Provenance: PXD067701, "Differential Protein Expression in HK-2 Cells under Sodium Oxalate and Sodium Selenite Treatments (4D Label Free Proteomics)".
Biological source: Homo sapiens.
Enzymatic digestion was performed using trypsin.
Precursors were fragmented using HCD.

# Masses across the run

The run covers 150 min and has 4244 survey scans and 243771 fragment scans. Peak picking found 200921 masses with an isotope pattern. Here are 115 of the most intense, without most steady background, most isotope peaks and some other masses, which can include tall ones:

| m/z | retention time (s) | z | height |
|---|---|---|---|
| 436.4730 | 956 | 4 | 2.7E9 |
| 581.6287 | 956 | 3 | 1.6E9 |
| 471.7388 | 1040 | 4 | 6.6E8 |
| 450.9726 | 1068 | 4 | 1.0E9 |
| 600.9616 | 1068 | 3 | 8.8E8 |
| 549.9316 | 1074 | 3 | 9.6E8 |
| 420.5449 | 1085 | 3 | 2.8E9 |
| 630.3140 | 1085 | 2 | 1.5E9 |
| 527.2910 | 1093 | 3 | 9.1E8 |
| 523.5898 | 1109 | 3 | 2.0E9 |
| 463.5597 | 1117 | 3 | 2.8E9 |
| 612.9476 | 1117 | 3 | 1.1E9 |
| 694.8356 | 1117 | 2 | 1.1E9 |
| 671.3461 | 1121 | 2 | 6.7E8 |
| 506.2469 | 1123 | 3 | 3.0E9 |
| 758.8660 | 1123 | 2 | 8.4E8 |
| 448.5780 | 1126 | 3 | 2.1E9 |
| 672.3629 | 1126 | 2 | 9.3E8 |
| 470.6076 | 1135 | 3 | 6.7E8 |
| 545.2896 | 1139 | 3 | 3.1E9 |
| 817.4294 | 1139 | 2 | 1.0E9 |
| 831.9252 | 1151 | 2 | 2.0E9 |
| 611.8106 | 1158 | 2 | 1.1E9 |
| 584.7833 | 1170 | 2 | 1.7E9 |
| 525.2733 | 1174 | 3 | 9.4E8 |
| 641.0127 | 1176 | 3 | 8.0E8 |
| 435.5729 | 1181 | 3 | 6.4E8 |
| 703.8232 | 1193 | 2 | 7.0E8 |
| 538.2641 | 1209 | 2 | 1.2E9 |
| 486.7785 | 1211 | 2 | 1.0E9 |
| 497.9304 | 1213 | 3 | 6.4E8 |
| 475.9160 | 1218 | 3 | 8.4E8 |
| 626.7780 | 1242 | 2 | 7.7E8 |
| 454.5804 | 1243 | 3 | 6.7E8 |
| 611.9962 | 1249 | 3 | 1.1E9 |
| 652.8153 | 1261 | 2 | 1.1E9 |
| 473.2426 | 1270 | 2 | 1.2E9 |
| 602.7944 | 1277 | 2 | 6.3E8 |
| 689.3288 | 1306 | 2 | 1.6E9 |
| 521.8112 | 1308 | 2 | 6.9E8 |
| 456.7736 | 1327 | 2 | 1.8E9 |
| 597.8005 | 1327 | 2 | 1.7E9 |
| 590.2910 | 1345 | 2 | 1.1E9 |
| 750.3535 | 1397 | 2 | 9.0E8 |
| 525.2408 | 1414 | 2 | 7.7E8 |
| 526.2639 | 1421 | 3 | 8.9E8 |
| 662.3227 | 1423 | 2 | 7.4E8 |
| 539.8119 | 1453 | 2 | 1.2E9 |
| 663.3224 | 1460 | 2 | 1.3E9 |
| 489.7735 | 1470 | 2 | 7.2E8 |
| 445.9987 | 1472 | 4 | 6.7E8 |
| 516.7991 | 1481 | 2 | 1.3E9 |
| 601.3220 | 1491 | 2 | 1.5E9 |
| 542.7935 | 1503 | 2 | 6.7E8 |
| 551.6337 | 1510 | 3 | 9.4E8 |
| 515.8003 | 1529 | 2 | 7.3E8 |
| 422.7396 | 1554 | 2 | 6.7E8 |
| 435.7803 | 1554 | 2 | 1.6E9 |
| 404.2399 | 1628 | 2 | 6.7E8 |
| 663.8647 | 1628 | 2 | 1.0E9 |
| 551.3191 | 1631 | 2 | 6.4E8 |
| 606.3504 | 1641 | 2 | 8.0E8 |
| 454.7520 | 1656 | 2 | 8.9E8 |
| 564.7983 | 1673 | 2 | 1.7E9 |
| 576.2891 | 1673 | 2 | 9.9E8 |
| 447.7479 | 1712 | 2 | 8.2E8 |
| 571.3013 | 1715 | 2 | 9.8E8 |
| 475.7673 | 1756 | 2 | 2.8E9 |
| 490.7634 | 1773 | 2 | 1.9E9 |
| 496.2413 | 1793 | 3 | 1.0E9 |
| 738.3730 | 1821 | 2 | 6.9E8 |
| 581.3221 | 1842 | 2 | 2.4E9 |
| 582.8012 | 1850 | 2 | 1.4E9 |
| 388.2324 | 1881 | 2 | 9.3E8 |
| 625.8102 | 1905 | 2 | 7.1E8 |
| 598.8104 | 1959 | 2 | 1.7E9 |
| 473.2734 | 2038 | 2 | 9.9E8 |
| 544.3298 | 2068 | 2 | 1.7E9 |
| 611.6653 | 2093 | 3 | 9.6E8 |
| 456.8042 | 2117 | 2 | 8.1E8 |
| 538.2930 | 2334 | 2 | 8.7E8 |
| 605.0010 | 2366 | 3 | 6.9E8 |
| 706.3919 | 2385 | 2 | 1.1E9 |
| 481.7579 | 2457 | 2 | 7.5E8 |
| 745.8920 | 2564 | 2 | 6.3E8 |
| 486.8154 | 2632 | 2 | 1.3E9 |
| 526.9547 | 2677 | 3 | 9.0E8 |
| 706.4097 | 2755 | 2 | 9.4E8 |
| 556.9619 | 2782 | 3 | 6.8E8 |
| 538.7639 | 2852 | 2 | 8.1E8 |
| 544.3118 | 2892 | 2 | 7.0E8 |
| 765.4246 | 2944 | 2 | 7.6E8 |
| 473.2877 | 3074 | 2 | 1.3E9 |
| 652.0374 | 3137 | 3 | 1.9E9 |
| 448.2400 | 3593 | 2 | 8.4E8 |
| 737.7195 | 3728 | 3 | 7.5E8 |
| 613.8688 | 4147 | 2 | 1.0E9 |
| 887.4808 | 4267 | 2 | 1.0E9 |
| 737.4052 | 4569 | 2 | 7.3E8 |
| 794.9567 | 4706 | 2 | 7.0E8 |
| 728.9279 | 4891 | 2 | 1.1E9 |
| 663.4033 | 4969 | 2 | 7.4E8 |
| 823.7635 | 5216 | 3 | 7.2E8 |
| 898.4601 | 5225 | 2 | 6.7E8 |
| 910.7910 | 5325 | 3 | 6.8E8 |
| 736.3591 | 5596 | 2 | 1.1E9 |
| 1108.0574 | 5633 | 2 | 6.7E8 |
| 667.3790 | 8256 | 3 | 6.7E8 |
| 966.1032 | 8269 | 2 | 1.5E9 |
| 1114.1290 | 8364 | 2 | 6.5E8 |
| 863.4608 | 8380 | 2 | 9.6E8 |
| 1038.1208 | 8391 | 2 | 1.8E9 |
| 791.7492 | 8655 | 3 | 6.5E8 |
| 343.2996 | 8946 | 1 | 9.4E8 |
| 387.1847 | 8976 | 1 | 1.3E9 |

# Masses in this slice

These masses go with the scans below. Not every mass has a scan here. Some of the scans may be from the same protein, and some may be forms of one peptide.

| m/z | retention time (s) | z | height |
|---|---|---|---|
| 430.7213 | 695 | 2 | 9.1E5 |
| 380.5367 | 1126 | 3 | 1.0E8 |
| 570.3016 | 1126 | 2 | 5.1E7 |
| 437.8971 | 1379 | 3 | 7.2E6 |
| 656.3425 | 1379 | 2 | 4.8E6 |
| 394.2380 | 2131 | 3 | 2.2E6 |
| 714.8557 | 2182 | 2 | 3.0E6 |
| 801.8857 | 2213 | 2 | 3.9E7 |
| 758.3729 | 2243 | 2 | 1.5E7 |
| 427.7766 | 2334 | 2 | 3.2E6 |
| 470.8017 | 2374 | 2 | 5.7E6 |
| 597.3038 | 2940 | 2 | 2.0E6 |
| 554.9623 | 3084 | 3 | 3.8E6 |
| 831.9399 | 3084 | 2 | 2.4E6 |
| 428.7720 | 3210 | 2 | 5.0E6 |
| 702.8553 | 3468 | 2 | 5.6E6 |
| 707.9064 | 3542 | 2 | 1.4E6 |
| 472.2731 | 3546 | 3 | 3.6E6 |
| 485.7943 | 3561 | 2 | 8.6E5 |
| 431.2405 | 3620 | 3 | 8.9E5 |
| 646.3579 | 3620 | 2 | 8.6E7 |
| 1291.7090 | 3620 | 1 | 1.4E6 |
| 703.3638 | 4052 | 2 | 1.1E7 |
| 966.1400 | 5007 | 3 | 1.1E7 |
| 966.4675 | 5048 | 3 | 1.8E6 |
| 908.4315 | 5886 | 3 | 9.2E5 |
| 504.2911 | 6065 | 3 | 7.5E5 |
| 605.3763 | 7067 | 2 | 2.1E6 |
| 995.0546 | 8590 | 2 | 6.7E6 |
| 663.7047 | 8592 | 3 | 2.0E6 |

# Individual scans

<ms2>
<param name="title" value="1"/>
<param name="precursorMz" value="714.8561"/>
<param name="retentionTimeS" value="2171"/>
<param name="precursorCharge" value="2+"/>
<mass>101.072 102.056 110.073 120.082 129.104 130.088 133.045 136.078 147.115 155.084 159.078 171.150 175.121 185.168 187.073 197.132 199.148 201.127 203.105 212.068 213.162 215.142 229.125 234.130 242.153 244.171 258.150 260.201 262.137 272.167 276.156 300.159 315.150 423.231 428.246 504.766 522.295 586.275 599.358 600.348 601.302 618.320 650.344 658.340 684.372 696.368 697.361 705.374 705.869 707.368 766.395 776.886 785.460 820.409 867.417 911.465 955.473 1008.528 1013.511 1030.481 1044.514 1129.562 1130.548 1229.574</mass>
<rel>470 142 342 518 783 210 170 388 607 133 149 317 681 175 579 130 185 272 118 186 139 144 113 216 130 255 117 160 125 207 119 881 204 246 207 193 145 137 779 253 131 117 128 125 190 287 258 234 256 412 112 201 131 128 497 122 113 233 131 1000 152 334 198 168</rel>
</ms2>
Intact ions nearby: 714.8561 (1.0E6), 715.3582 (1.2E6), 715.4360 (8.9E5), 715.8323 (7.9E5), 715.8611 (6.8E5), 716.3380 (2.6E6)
Leading candidate: GEIVYC(cam)GQVFEK
Estimated confidence: 0.99
Close rivals: none
From: Large ribosomal subunit protein eL20 (RPL18A, Q02543)
Annotation:
147.115 → y1
276.156 → y2
423.231 → y3
522.295 → y4
650.344 → y5
707.368 → y6
867.417 → y7
1030.481 → y8
1129.562 → y9
187.073 → b2
300.159 → b3
129.104 → y1-H2O
130.088 → y1-NH3
258.150 → y2-H2O
159.078 → a2
272.167 → a3
101.072 → Q immonium
102.056 → E immonium
120.082 → F immonium
133.045 → C(cam) immonium
136.078 → Y immonium

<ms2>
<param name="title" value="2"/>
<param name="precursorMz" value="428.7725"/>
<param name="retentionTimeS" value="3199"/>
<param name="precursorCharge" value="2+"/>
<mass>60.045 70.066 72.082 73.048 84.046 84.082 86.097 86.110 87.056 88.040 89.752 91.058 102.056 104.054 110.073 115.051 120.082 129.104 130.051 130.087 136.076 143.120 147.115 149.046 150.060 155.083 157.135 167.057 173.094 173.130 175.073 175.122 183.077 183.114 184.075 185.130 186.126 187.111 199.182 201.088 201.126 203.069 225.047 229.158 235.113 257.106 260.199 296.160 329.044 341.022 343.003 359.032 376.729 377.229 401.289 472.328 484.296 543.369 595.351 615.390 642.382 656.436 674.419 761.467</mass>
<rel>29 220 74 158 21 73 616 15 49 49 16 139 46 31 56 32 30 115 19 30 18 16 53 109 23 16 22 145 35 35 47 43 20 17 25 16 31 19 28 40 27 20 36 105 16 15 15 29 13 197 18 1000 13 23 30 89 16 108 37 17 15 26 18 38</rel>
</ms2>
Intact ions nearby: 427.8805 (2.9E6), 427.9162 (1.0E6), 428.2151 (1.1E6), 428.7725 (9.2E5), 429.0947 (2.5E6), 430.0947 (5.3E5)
Leading candidate: EALAALLR
Estimated confidence: 0.70
Close rivals: none
From: Plastin-3 (PLS3, P13797), if the peptide is right
Annotation:
175.122 → y1
401.289 → y3
472.328 → y4
543.369 → y5
656.436 → y6
201.088 → b2
183.077 → b2-H2O
296.160 → b3-H2O
102.056 → a1
173.094 → a2
84.046 → E-H2O immonium
86.097 → L/I immonium

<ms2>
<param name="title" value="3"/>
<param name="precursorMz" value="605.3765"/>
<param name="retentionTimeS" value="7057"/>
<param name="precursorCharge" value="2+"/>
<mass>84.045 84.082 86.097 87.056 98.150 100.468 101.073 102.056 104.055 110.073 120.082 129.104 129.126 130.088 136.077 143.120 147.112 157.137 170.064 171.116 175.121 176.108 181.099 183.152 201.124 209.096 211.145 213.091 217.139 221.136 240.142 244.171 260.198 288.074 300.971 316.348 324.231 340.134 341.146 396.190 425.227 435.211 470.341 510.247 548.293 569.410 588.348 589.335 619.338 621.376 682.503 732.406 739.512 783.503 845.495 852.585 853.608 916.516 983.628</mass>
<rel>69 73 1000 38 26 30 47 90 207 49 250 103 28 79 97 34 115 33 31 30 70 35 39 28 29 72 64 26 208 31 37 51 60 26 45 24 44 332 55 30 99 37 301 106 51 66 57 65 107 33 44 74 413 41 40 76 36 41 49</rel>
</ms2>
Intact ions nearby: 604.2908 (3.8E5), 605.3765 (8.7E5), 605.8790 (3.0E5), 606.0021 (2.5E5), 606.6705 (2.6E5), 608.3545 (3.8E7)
Leading candidate: EPMIGLVPILK
Estimated confidence: 0.99
Close rivals: none
From: Small ribosomal subunit protein uS7m (MRPS7, Q9Y2R9)
Annotation:
147.112 → y1
260.198 → y2
470.341 → y4
569.410 → y5
682.503 → y6
739.512 → y7
852.585 → y8
983.628 → y9
129.104 → y1-H2O
130.088 → y1-NH3
209.096 → b2-H2O
340.134 → b3-H2O
510.247 → b5-H2O
102.056 → a1
183.152 → internal PI-CO
211.145 → internal PI
324.231 → internal PIL
84.045 → E-H2O immonium
84.082 → K-NH3 immonium
86.097 → L/I immonium
104.055 → M immonium

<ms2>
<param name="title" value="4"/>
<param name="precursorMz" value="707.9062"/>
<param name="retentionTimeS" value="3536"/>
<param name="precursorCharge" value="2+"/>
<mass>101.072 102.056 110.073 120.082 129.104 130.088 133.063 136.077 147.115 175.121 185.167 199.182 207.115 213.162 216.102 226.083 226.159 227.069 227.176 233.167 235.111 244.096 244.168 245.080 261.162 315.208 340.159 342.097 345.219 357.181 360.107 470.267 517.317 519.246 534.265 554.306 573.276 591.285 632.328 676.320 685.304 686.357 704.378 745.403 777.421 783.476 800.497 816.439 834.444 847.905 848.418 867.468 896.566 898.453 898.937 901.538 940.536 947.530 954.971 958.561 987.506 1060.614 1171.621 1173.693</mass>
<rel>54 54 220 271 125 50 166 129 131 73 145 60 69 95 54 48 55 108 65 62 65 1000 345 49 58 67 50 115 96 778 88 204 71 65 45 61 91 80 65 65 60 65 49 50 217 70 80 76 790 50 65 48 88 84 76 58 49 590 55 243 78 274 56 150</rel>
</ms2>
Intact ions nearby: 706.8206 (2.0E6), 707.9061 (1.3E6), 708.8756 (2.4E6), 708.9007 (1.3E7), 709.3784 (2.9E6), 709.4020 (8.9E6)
Leading candidate: AYFHLLNQIAPK
Estimated confidence: 0.99
Close rivals: none
From: Plastin-3 (PLS3, P13797) (or a close relative)
Annotation:
147.115 → y1
244.168 → y2
315.208 → y3
783.476 → y7
896.566 → y8
517.317 → y9++
235.111 → b2
519.246 → b4
632.328 → b5
745.403 → b6
987.506 → b8
1171.621 → b10
129.104 → y1-H2O
130.088 → y1-NH3
226.159 → y2-H2O
207.115 → a2
101.072 → Q immonium
110.073 → H immonium
120.082 → F immonium
136.077 → Y immonium
Probable co-eluting peptide: DQLLLGPTYATPK (2+, m/z 708.90): b2 244.096, y3 345.219, b3 357.181, b4 470.267, y7 777.421, y8 834.444, y9 947.530, y10 1060.614, y11 1173.693

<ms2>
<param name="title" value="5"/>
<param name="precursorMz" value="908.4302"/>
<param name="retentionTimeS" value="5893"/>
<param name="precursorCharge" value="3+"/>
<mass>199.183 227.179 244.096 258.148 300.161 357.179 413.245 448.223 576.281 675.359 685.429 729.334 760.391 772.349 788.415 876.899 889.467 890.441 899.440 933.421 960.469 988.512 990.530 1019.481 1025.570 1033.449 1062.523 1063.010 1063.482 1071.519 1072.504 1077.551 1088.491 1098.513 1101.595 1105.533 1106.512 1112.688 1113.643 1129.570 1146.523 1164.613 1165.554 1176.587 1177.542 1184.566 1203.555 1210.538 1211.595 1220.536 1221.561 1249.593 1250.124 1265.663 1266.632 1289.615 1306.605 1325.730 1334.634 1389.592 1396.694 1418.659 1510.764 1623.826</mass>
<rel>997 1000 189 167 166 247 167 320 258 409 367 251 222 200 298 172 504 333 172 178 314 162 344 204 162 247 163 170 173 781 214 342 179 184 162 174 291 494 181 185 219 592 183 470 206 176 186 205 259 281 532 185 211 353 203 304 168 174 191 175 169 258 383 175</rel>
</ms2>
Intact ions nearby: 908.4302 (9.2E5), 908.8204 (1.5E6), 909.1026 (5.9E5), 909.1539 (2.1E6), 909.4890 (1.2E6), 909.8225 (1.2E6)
Leading candidate: LLEDGEDFNLGDALDSSN(-nh3)SMQTIQK
Estimated confidence: 0.20
Close rivals: LLEDGEDFNLGDALDSSNSMQ(-nh3)TIQK (confidence 0.10); LLEDGEDFNLGDALDSSNSMQTIQ(-nh3)K (confidence 0.05)
These differ only in where the modification sits.
From: Keratin, type I cytoskeletal 18 (KRT18, P05783) (or a close relative), if the peptide is right
Annotation (best match):
1019.481 → y9
1106.512 → y10
1221.561 → y11
1334.634 → y12
1098.513 → y20++
227.179 → b2
772.349 → b7
1033.449 → b9
1146.523 → b10
1203.555 → b11
1389.592 → b13
258.148 → y2-NH3
1088.491 → y10-H2O
199.183 → a2
357.179 → internal LGDA

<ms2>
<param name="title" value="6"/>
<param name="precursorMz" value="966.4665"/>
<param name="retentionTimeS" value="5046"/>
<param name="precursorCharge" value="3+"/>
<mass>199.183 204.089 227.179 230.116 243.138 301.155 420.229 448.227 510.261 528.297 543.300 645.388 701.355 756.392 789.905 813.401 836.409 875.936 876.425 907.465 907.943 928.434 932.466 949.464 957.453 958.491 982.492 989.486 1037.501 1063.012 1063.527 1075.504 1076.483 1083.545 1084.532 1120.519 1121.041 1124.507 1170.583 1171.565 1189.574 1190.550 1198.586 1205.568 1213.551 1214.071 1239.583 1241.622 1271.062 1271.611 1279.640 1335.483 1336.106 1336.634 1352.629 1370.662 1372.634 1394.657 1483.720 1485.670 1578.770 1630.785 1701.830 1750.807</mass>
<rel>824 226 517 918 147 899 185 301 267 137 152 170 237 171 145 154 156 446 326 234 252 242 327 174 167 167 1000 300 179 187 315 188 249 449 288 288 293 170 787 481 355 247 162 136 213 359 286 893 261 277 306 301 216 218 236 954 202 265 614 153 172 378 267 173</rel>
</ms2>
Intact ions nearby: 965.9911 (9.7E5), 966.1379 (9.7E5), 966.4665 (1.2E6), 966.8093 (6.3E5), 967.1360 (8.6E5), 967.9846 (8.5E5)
Leading candidate: none found

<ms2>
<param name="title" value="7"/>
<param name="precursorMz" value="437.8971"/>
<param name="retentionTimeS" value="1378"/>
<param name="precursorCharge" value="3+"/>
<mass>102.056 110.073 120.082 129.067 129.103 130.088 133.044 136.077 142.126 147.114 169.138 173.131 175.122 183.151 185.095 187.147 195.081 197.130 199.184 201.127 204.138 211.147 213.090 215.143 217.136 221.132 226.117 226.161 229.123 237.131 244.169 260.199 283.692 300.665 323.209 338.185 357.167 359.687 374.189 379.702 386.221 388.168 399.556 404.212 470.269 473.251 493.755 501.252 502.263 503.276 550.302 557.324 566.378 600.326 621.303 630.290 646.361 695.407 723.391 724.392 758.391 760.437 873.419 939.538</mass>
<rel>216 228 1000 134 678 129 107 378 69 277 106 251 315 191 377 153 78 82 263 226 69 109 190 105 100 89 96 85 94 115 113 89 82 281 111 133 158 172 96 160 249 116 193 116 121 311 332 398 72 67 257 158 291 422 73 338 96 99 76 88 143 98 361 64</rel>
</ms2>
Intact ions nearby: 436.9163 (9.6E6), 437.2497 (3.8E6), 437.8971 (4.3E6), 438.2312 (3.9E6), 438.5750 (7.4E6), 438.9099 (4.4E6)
Leading candidate: DPLIDKEYYR
Estimated confidence: 0.99
Close rivals: none
From: Small ribosomal subunit protein uS7m (MRPS7, Q9Y2R9)
Annotation:
175.122 → y1
338.185 → y2
501.252 → y3
630.290 → y4
758.391 → y5
379.702 → y5++
873.419 → y6
493.755 → y7++
550.302 → y8++
399.556 → y9+++
213.090 → b2
195.081 → b2-H2O
185.095 → a2
102.056 → E immonium
136.077 → Y immonium

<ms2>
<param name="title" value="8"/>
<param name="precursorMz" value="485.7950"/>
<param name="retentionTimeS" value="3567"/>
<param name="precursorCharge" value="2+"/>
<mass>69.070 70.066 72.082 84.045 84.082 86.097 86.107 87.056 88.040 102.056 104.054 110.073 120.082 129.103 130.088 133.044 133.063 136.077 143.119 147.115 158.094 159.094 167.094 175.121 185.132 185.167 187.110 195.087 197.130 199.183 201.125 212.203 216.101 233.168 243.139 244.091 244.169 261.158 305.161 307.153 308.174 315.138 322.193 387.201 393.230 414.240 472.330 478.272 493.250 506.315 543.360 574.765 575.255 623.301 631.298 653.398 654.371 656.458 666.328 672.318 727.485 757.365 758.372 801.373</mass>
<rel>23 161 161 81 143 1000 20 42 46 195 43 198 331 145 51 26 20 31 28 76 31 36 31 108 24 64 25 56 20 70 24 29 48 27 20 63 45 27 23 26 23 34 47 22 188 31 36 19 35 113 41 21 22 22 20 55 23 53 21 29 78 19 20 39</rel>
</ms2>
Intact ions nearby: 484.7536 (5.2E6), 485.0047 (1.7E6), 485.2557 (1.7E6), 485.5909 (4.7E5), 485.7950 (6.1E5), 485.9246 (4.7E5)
Leading candidate: NEALAALLR
Estimated confidence: 0.98
Close rivals: none
From: Plastin-3 (PLS3, P13797)
Annotation:
175.121 → y1
472.330 → y4
543.360 → y5
656.458 → y6
727.485 → y7
244.091 → b2
315.138 → b3
158.094 → y1-NH3
87.056 → a1
216.101 → a2
84.045 → E-H2O immonium
86.097 → L/I immonium
102.056 → E immonium

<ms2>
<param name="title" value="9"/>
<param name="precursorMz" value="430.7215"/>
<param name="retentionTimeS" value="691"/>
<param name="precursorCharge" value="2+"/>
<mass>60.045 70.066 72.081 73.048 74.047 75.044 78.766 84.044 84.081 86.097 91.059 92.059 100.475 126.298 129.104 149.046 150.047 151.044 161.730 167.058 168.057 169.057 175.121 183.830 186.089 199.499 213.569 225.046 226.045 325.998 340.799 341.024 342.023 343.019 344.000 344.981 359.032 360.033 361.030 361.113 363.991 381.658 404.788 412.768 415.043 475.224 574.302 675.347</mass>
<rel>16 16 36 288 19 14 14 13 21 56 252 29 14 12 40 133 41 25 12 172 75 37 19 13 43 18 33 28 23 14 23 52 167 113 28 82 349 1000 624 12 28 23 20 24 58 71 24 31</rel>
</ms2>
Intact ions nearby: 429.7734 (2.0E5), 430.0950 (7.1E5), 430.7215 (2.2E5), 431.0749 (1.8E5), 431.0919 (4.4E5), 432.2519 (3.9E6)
Leading candidate: ANTVDNAR
Estimated confidence: 0.60
Close rivals: none
From: Keratin, type I cytoskeletal 18 (KRT18, P05783) (or a close relative), if the peptide is right
Annotation:
175.121 → y1
475.224 → y4
574.302 → y5
675.347 → y6
186.089 → b2
72.081 → V immonium

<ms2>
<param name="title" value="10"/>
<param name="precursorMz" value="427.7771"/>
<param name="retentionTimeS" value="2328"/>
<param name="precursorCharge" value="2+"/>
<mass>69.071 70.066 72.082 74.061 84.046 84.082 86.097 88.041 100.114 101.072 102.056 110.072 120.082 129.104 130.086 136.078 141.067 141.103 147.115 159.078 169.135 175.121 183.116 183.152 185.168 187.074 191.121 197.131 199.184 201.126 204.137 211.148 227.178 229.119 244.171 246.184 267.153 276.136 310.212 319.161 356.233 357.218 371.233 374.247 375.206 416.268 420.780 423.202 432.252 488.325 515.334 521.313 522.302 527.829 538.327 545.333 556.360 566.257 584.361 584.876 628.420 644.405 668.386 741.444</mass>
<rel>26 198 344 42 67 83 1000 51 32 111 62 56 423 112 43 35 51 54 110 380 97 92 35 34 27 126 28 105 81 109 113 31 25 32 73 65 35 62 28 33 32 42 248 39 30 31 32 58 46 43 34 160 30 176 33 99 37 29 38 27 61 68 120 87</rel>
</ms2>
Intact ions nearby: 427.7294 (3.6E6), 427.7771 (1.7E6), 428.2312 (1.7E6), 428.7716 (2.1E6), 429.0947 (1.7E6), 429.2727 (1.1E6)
Leading candidate: IPVILDGK
Estimated confidence: 0.99
Close rivals: none
From: ATP-dependent RNA helicase DDX54 (DDX54, Q8TDD1)
Annotation:
147.115 → y1
204.137 → y2
319.161 → y3
432.252 → y4
545.333 → y5
644.405 → y6
741.444 → y7
371.233 → y7++
211.148 → b2
310.212 → b3
129.104 → y1-H2O
130.086 → y1-NH3
183.152 → a2
169.135 → internal PV-CO
197.131 → internal PV
199.184 → internal IL-CO
201.126 → internal LD-CO
227.178 → internal IL
229.119 → internal LD
538.327 → internal PVILD
70.066 → P immonium
72.082 → V immonium
84.082 → K-NH3 immonium
86.097 → L/I immonium
88.041 → D immonium

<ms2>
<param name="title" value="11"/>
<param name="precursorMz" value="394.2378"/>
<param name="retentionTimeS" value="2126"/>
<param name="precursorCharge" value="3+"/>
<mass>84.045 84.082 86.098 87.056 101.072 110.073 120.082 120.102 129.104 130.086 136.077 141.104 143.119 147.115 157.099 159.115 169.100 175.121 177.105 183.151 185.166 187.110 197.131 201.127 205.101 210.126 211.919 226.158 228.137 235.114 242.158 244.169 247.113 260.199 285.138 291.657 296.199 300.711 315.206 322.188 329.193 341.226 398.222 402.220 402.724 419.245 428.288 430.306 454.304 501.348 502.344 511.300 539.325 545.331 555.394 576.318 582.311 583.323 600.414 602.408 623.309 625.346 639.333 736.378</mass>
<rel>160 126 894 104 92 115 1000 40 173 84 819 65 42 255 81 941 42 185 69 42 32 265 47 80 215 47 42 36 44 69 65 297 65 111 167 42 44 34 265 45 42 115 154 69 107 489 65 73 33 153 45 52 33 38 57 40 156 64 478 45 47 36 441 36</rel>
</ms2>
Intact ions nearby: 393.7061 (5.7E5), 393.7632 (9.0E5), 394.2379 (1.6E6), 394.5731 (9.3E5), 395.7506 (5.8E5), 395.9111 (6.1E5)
Compared with scan 4, the neutral mass is about 234.11 Da lighter. Shared peaks include scan 4's y1, y2 and y3. Moved by the same mass: that scan's b4 to 285.138 (b2 here), b5 to 398.222 (b3 here), b6 to 511.300 (b4 here).
Leading candidate: FHLLNQIAPK
Estimated confidence: 0.99
Close rivals: none
From: Plastin-3 (PLS3, P13797) (or a close relative)
Annotation:
147.115 → y1
244.169 → y2
315.206 → y3
428.288 → y4
285.138 → b2
398.222 → b3
511.300 → b4
625.346 → b5
129.104 → y1-H2O
130.086 → y1-NH3
226.158 → y2-H2O
539.325 → y5-NH3
736.378 → b6-NH3
84.045 → Q-NH3 immonium
84.082 → K-NH3 immonium
86.098 → L/I immonium
87.056 → N immonium
101.072 → Q immonium
110.073 → H immonium
120.082 → F immonium

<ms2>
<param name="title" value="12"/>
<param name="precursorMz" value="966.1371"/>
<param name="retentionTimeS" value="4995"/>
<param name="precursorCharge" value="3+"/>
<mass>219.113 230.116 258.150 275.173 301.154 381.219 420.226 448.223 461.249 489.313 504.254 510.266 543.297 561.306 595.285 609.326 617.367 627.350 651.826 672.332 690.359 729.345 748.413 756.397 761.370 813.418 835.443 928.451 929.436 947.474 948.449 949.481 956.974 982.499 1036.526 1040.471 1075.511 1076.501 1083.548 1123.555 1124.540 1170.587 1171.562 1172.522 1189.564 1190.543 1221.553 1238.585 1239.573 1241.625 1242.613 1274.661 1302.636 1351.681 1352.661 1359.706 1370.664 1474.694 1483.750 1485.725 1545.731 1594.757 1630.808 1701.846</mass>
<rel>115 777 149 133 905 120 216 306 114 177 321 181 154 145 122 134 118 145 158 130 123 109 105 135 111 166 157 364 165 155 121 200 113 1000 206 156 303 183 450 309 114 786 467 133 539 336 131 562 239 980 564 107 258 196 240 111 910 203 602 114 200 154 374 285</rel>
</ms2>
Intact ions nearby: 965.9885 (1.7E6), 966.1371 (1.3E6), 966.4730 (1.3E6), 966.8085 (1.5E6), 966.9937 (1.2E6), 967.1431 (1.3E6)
Leading candidate: RLLEDGEDFNLGDALDSSNSMQTIQK
Estimated confidence: 0.99
Close rivals: none
From: Keratin, type I cytoskeletal 18 (KRT18, P05783) (or a close relative)
Annotation:
275.173 → y2
489.313 → y4
617.367 → y5
748.413 → y6
835.443 → y7
949.481 → y8
1036.526 → y9
1123.555 → y10
1238.585 → y11
1351.681 → y12
1594.757 → y15
1370.664 → y25++
627.350 → b5
813.418 → b7
928.451 → b8
1075.511 → b9
1189.564 → b10
595.285 → b10++
1302.636 → b11
651.826 → b11++
1474.694 → b13
1545.731 → b14
258.150 → y2-NH3
1221.553 → y11-NH3
1171.562 → b10-H2O
1172.522 → b10-NH3
729.345 → b13-NH3++

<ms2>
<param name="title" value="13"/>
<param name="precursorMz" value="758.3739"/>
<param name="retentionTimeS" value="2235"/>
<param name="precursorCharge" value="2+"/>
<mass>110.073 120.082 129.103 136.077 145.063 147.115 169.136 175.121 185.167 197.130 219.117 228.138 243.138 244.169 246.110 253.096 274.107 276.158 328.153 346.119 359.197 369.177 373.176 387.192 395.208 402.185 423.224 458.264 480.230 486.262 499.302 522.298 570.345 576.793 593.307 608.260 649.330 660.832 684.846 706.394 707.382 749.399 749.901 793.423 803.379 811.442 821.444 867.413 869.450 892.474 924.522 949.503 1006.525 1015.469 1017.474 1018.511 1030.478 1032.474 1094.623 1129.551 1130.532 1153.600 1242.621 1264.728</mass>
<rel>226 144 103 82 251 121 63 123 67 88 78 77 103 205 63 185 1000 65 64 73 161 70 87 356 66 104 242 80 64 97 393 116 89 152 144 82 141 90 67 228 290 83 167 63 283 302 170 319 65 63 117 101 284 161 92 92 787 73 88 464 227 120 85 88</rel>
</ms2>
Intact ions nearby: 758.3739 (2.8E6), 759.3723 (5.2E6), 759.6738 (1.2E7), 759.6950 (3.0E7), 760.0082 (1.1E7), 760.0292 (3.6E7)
Against scan 1, the neutral mass is about 87.04 Da heavier. Shared peaks include that scan's y1, y2, y3, y4, y6, y7, y8 and y9. Shifted by that mass: that scan's b2 to 274.107 (b3 here), b3 to 387.192 (b4 here).
Leading candidate: SGEIVYC(cam)GQVFEK
Estimated confidence: 0.99
Close rivals: none
From: Large ribosomal subunit protein eL20 (RPL18A, Q02543)
Annotation:
147.115 → y1
276.158 → y2
423.224 → y3
522.298 → y4
707.382 → y6
867.413 → y7
1030.478 → y8
1129.551 → y9
145.063 → b2
274.107 → b3
387.192 → b4
486.262 → b5
649.330 → b6
129.103 → y1-H2O
369.177 → b4-H2O
246.110 → a3
359.197 → a4
458.264 → a5
228.138 → internal QV
243.138 → internal EI
346.119 → internal C(cam)GQ
120.082 → F immonium
136.077 → Y immonium

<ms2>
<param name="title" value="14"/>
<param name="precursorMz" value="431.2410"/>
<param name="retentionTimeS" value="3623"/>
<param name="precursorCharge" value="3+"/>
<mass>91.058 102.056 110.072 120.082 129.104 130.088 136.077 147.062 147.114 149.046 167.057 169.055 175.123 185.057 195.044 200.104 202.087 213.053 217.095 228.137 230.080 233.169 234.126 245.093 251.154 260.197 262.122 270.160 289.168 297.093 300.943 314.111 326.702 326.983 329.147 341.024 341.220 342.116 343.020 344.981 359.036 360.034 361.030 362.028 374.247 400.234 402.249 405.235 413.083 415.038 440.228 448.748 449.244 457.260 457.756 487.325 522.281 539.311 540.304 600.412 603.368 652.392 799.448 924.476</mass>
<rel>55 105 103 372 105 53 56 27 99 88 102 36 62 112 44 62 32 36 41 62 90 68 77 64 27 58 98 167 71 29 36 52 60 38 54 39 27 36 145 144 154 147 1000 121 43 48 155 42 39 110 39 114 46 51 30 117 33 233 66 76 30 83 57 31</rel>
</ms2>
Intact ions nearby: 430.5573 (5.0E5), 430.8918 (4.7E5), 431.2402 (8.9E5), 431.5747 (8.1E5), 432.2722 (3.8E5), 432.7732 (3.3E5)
Leading candidate: AQEYEALLNIK
Estimated confidence: 0.90
Close rivals: none
From: Keratin, type I cytoskeletal 18 (KRT18, P05783) (or a close relative)
Annotation:
147.114 → y1
260.197 → y2
374.247 → y3
487.325 → y4
600.412 → y5
200.104 → b2
329.147 → b3
129.104 → y1-H2O
130.088 → y1-NH3
102.056 → E immonium
136.077 → Y immonium

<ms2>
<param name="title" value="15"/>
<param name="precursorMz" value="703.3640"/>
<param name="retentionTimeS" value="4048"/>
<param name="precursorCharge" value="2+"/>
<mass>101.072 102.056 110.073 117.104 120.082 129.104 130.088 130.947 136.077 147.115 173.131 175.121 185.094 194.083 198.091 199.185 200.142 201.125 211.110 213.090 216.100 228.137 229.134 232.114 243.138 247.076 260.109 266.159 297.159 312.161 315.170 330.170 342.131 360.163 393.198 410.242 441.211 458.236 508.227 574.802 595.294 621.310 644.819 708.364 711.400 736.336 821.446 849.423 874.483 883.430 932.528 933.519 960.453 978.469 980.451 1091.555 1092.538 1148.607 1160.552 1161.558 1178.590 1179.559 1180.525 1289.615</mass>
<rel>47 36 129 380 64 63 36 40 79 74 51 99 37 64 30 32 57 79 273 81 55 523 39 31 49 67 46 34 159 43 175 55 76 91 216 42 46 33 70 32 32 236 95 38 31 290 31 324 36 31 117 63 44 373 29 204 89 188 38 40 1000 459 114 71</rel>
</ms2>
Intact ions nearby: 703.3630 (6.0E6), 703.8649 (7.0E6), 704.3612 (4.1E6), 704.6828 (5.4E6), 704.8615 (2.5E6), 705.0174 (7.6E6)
Leading candidate: VQSLEIDLDSMR
Estimated confidence: 0.99
Close rivals: none
From: Keratin, type I cytoskeletal 18 (KRT18, P05783) (or a close relative)
Annotation:
175.121 → y1
393.198 → y3
508.227 → y4
621.310 → y5
736.336 → y6
849.423 → y7
978.469 → y8
1091.555 → y9
1178.590 → y10
228.137 → b2
315.170 → b3
360.163 → y6-NH3++
960.453 → y8-H2O
1161.558 → y10-NH3
1289.615 → y11-NH3
644.819 → y11-H2O++
211.110 → b2-NH3
297.159 → b3-H2O
410.242 → b4-H2O
200.142 → a2
173.131 → internal SL-CO
198.091 → internal QS-H2O
201.125 → internal SL
216.100 → internal QS
243.138 → internal LE
312.161 → internal SLE-H2O
330.170 → internal SLE
101.072 → Q immonium
102.056 → E immonium

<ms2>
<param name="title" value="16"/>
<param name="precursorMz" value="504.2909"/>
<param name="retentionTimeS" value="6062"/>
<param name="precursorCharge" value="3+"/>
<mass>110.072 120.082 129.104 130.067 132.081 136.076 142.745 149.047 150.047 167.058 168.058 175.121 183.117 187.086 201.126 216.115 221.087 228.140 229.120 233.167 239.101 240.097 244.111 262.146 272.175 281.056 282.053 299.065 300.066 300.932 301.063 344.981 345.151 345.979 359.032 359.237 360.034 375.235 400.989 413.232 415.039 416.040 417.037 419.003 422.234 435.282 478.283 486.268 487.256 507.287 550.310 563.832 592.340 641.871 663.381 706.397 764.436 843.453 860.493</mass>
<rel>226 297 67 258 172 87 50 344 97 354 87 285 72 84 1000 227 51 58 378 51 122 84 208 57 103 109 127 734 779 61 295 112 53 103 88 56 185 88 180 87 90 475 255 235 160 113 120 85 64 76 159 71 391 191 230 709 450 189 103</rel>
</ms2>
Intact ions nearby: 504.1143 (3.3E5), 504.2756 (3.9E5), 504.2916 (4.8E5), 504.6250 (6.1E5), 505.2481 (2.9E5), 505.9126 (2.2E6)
Leading candidate: DLVGLGLHPLFSSR
Estimated confidence: 0.99
Close rivals: none
From: ATP-dependent RNA helicase DDX54 (DDX54, Q8TDD1)
Annotation:
175.121 → y1
706.397 → y6
843.453 → y7
422.234 → y7++
507.287 → y9++
563.832 → y10++
592.340 → y11++
641.871 → y12++
229.120 → b2
413.232 → y7-H2O++
201.126 → a2
110.072 → H immonium
120.082 → F immonium

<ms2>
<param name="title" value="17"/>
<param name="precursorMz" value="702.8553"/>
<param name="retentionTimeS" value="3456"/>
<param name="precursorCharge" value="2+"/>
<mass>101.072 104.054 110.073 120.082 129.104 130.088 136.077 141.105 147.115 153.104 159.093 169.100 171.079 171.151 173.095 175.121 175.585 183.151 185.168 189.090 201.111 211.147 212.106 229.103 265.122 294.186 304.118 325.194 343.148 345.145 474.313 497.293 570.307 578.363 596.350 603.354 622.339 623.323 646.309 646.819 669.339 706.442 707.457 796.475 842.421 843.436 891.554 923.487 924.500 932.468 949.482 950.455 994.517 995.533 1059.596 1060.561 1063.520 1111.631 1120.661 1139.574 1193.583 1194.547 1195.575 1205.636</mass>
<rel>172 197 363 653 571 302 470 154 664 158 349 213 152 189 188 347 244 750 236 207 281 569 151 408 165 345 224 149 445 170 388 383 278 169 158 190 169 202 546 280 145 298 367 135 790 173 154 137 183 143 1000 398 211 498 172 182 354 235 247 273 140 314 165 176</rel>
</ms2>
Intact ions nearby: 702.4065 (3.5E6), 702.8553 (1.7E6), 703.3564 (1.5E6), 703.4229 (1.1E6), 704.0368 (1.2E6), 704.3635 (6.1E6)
Leading candidate: IPMNPNTDDLFK
Estimated confidence: 0.90
Close rivals: none
From: Plastin-3 (PLS3, P13797)
Annotation:
147.115 → y1
294.186 → y2
949.482 → y8
1063.520 → y9
646.309 → y11++
211.147 → b2
129.104 → y1-H2O
130.088 → y1-NH3
183.151 → a2
343.148 → internal PMN
104.054 → M immonium
120.082 → F immonium

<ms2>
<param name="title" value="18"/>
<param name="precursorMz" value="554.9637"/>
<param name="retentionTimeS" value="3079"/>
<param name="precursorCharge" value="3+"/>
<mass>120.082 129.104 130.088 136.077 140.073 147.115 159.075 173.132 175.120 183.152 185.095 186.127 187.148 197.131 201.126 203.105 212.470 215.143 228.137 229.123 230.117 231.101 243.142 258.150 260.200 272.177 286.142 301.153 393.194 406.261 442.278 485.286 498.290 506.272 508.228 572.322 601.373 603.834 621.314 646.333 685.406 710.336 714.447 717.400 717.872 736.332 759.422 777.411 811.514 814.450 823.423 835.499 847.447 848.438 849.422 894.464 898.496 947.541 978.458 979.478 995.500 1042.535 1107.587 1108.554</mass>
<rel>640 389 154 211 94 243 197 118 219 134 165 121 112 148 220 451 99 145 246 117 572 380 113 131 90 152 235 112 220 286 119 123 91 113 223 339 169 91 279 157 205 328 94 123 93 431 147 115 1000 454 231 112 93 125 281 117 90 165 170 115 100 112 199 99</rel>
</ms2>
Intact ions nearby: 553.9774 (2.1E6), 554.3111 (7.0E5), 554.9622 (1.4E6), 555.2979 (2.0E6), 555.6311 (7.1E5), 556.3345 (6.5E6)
Against scan 15, this peptide measures about 257.16 Da heavier. The peaks in common include scan 15's y1, y3, y4, y5, y6, y7 and y8. Shifted by that mass: that scan's b2 to 485.286 (b4 here), b3 to 572.322 (b5 here).
Leading candidate: RTVQSLEIDLDSMR
Estimated confidence: 0.99
Close rivals: none
From: Keratin, type I cytoskeletal 18 (KRT18, P05783) (or a close relative)
Annotation:
175.120 → y1
393.194 → y3
508.228 → y4
621.314 → y5
736.332 → y6
849.422 → y7
978.458 → y8
485.286 → b4
243.142 → b4++
572.322 → b5
685.406 → b6
814.450 → b7
1042.535 → b9

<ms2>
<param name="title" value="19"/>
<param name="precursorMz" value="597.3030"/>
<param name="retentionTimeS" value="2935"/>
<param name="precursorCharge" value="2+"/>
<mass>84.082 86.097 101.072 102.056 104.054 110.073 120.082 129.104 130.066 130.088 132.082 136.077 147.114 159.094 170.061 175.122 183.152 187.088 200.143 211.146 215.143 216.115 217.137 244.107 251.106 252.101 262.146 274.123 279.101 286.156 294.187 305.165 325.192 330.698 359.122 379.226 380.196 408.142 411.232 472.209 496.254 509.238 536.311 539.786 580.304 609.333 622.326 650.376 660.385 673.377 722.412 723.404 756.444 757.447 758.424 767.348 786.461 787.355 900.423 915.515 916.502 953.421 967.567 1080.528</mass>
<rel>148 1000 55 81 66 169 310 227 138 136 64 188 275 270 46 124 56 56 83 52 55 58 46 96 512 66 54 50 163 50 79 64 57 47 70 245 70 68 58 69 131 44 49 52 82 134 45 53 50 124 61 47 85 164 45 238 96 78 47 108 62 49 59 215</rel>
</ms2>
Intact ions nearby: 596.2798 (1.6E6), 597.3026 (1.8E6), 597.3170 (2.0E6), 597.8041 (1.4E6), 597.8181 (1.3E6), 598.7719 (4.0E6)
Leading candidate: DYELHELFK
Estimated confidence: 0.99
Close rivals: none
From: Plastin-3 (PLS3, P13797)
Annotation:
147.114 → y1
294.187 → y2
536.311 → y4
673.377 → y5
786.461 → y6
915.515 → y7
539.786 → y8++
279.101 → b2
408.142 → b3
900.423 → b7
129.104 → y1-H2O
130.088 → y1-NH3
251.106 → a2
380.196 → internal ELH
509.238 → internal ELHE
84.082 → K-NH3 immonium
86.097 → L/I immonium
102.056 → E immonium
110.073 → H immonium
120.082 → F immonium
136.077 → Y immonium

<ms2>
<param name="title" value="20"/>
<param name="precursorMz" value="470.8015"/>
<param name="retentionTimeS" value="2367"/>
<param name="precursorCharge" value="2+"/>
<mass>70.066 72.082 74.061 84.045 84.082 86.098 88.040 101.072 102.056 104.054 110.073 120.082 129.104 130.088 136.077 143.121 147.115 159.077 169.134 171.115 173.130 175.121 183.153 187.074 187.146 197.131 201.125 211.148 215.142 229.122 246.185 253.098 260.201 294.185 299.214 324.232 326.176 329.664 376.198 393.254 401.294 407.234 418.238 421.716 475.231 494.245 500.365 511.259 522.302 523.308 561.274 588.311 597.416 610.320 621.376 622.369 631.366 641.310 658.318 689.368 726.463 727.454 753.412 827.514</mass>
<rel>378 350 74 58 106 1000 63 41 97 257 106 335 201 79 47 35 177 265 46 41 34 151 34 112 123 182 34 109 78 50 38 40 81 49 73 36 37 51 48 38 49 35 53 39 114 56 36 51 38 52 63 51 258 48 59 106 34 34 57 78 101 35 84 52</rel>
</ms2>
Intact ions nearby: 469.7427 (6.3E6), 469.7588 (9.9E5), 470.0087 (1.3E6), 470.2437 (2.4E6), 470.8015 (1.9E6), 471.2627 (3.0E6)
Leading candidate: LTEPVLIR
Estimated confidence: 0.99
Close rivals: none
From: ATP-dependent RNA helicase DDX54 (DDX54, Q8TDD1)
Annotation:
175.121 → y1
401.294 → y3
500.365 → y4
597.416 → y5
299.214 → y5++
726.463 → y6
827.514 → y7
215.142 → b2
197.131 → b2-H2O
326.176 → b3-H2O
522.302 → b5-H2O
187.146 → a2
70.066 → P immonium
72.082 → V immonium
74.061 → T immonium
84.045 → E-H2O immonium
86.098 → L/I immonium
102.056 → E immonium

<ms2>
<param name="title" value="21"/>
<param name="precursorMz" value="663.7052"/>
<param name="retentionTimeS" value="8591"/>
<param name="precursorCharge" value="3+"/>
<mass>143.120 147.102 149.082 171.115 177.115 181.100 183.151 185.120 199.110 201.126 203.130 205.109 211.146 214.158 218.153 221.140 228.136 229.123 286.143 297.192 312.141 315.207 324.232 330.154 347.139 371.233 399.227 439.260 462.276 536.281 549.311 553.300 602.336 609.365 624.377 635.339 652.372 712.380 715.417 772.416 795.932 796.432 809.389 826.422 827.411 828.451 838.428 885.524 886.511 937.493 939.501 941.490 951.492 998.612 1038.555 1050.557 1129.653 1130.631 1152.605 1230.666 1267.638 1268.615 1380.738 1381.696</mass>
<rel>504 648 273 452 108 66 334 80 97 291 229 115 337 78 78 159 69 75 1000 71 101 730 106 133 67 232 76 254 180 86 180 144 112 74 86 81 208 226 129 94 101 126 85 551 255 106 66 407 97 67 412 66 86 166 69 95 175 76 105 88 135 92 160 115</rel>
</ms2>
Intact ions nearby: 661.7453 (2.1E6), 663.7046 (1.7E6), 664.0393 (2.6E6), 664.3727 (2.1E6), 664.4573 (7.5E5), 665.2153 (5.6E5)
Leading candidate: GLDIPLLDNVINYSFPAK
Estimated confidence: 0.99
Close rivals: none
From: ATP-dependent RNA helicase DDX54 (DDX54, Q8TDD1)
Annotation:
218.153 → y2
315.207 → y3
462.276 → y4
549.311 → y5
712.380 → y6
826.422 → y7
939.501 → y8
1038.555 → y9
1152.605 → y10
1267.638 → y11
1380.738 → y12
795.932 → y14++
171.115 → b2
286.143 → b3
399.227 → b4
609.365 → b6
201.126 → y2-NH3
809.389 → y7-NH3
143.120 → a2
371.233 → a4
183.151 → internal IP-CO
211.146 → internal IP
228.136 → internal IN
229.123 → internal LD
324.232 → internal IPL
439.260 → internal LDIP
652.372 → internal PLLDNV
796.432 → y14++ isotope

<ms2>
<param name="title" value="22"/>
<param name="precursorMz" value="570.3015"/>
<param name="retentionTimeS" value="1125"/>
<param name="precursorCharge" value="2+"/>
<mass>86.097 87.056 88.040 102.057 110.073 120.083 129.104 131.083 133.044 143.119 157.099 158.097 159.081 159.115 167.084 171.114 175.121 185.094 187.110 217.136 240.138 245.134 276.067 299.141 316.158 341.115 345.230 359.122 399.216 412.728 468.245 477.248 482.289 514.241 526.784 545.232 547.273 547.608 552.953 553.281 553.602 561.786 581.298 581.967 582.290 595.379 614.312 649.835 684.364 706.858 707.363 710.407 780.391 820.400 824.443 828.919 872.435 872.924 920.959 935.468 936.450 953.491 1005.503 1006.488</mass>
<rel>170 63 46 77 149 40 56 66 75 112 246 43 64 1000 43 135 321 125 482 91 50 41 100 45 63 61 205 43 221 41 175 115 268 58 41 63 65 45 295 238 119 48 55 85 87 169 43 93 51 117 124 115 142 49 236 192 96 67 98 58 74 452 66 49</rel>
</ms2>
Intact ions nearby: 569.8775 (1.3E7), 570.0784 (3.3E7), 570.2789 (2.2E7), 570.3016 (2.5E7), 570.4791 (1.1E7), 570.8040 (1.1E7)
Leading candidate: SVENDIHGLR
Estimated confidence: 0.99
Close rivals: none
From: Keratin, type I cytoskeletal 18 (KRT18, P05783) (or a close relative)
Annotation:
175.121 → y1
345.230 → y3
482.289 → y4
595.379 → y5
710.407 → y6
824.443 → y7
412.728 → y7++
953.491 → y8
477.248 → y8++
526.784 → y9++
187.110 → b2
316.158 → b3
545.232 → b5
158.097 → y1-NH3
468.245 → y8-H2O++
159.115 → a2
561.786 → p-NH3++
143.119 → internal GL-CO
171.114 → internal GL
341.115 → internal END-H2O
359.122 → internal END
86.097 → L/I immonium
87.056 → N immonium
88.040 → D immonium
102.057 → E immonium
110.073 → H immonium

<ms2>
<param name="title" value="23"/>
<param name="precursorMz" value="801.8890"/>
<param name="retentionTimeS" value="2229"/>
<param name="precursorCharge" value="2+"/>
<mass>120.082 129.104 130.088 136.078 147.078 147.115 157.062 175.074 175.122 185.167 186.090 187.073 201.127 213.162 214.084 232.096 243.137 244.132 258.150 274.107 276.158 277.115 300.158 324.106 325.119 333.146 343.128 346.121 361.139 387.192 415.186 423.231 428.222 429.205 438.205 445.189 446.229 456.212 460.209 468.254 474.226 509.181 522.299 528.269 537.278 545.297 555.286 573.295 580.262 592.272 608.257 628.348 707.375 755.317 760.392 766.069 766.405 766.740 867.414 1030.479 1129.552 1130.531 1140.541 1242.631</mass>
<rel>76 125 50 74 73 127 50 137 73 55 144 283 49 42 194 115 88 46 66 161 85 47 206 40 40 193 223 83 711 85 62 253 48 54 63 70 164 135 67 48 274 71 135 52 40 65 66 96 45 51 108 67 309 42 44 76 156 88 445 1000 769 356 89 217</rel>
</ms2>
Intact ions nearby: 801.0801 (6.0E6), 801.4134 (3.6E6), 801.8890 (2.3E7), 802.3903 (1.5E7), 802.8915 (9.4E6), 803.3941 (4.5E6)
Against scan 13, the neutral mass is about 87.03 Da heavier. Shared peaks include scan 13's y1, y2, y3, y4, y6, y7, y8 and y9. Moved by the same mass: scan 13's b2 to 232.096 (b3 here), b3 to 361.139 (b4 here), b4 to 474.226 (b5 here), b5 to 573.295 (b6 here).
Leading candidate: SSGEIVYC(cam)GQVFEK
Estimated confidence: 0.99
Close rivals: none
From: Large ribosomal subunit protein eL20 (RPL18A, Q02543)
Annotation:
147.115 → y1
276.158 → y2
423.231 → y3
522.299 → y4
707.375 → y6
867.414 → y7
1030.479 → y8
1129.552 → y9
1242.631 → y10
175.074 → b2
232.096 → b3
361.139 → b4
474.226 → b5
573.295 → b6
129.104 → y1-H2O
130.088 → y1-NH3
258.150 → y2-H2O
157.062 → b2-H2O
214.084 → b3-H2O
343.128 → b4-H2O
456.212 → b5-H2O
555.286 → b6-H2O
147.078 → a2
333.146 → a4
446.229 → a5
545.297 → a6
185.167 → internal IV-CO
186.090 → internal GQ
187.073 → internal GE
213.162 → internal IV
243.137 → internal EI
274.107 → internal SGE
300.158 → internal GEI
324.106 → internal YC(cam)
346.121 → internal C(cam)GQ
387.192 → internal SGEI
445.189 → internal C(cam)GQV
120.082 → F immonium
136.078 → Y immonium

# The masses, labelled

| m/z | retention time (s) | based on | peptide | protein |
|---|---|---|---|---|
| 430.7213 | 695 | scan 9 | ANTVDNAR (uncertain) | KRT18 (or a close relative), if the peptide is right |
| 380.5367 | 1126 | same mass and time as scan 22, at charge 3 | SVENDIHGLR | KRT18 (or a close relative) |
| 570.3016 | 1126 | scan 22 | SVENDIHGLR | KRT18 (or a close relative) |
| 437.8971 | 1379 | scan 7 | DPLIDKEYYR | MRPS7 |
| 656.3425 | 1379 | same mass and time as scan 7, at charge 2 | DPLIDKEYYR | MRPS7 |
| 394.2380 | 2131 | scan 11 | FHLLNQIAPK | PLS3 (or a close relative) |
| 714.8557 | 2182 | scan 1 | GEIVYC(cam)GQVFEK | RPL18A |
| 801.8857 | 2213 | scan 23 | SSGEIVYC(cam)GQVFEK | RPL18A |
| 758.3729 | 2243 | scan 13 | SGEIVYC(cam)GQVFEK | RPL18A |
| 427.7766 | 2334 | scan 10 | IPVILDGK | DDX54 |
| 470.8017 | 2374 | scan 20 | LTEPVLIR | DDX54 |
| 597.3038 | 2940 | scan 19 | DYELHELFK | PLS3 |
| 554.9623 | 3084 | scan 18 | RTVQSLEIDLDSMR | KRT18 (or a close relative) |
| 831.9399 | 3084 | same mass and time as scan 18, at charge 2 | RTVQSLEIDLDSMR | KRT18 (or a close relative) |
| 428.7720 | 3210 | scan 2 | EALAALLR (uncertain) | PLS3, if the peptide is right |
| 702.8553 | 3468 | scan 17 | IPMNPNTDDLFK | PLS3 |
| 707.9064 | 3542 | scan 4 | AYFHLLNQIAPK | PLS3 (or a close relative) |
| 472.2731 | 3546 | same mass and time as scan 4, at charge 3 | AYFHLLNQIAPK | PLS3 (or a close relative) |
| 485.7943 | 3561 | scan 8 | NEALAALLR | PLS3 |
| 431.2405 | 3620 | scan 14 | AQEYEALLNIK | KRT18 (or a close relative) |
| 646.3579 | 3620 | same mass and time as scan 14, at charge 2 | AQEYEALLNIK | KRT18 (or a close relative) |
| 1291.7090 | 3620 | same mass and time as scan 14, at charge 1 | AQEYEALLNIK | KRT18 (or a close relative) |
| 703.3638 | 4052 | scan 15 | VQSLEIDLDSMR | KRT18 (or a close relative) |
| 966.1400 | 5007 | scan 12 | RLLEDGEDFNLGDALDSSNSMQTIQK | KRT18 (or a close relative) |
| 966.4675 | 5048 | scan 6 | unassigned | - |
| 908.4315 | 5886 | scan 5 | LLEDGEDFNLGDALDSSN(-nh3)SMQTIQK (only a guess) | KRT18 (or a close relative), if the peptide is right |
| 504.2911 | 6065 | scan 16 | DLVGLGLHPLFSSR | DDX54 |
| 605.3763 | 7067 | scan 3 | EPMIGLVPILK | MRPS7 |
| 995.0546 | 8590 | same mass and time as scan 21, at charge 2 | GLDIPLLDNVINYSFPAK | DDX54 |
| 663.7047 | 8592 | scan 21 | GLDIPLLDNVINYSFPAK | DDX54 |

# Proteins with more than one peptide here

- Scans 1, 13 and 23: 3 peptides of Large ribosomal subunit protein eL20 (RPL18A, Q02543). These scans cover residues 57-70 of its 176 residues.
- Scans 3 and 7: 2 peptides of Small ribosomal subunit protein uS7m (MRPS7, Q9Y2R9). These scans cover residues 43-52 and 153-163 of its 242 residues.
- Scans 4, 8, 11, 17 and 19: 5 peptides of Plastin-3 (PLS3, P13797). These scans cover residues 34-42, 147-158, 248-256 and 301-312 of its 630 residues. 2 of the peptides could also come from a close relative. Scan 2 may belong here too.
- Scans 10, 16, 20 and 21: 4 peptides of ATP-dependent RNA helicase DDX54 (DDX54, Q8TDD1). These scans cover residues 127-134, 293-300, 401-418 and 538-551 of its 881 residues.
- Scans 12, 14, 15, 18 and 22: 5 peptides of Keratin, type I cytoskeletal 18 (KRT18, P05783). These scans cover residues 177-186, 301-314, 360-370 and 382-407 of its 430 residues. Scans 5 and 9 may belong here too.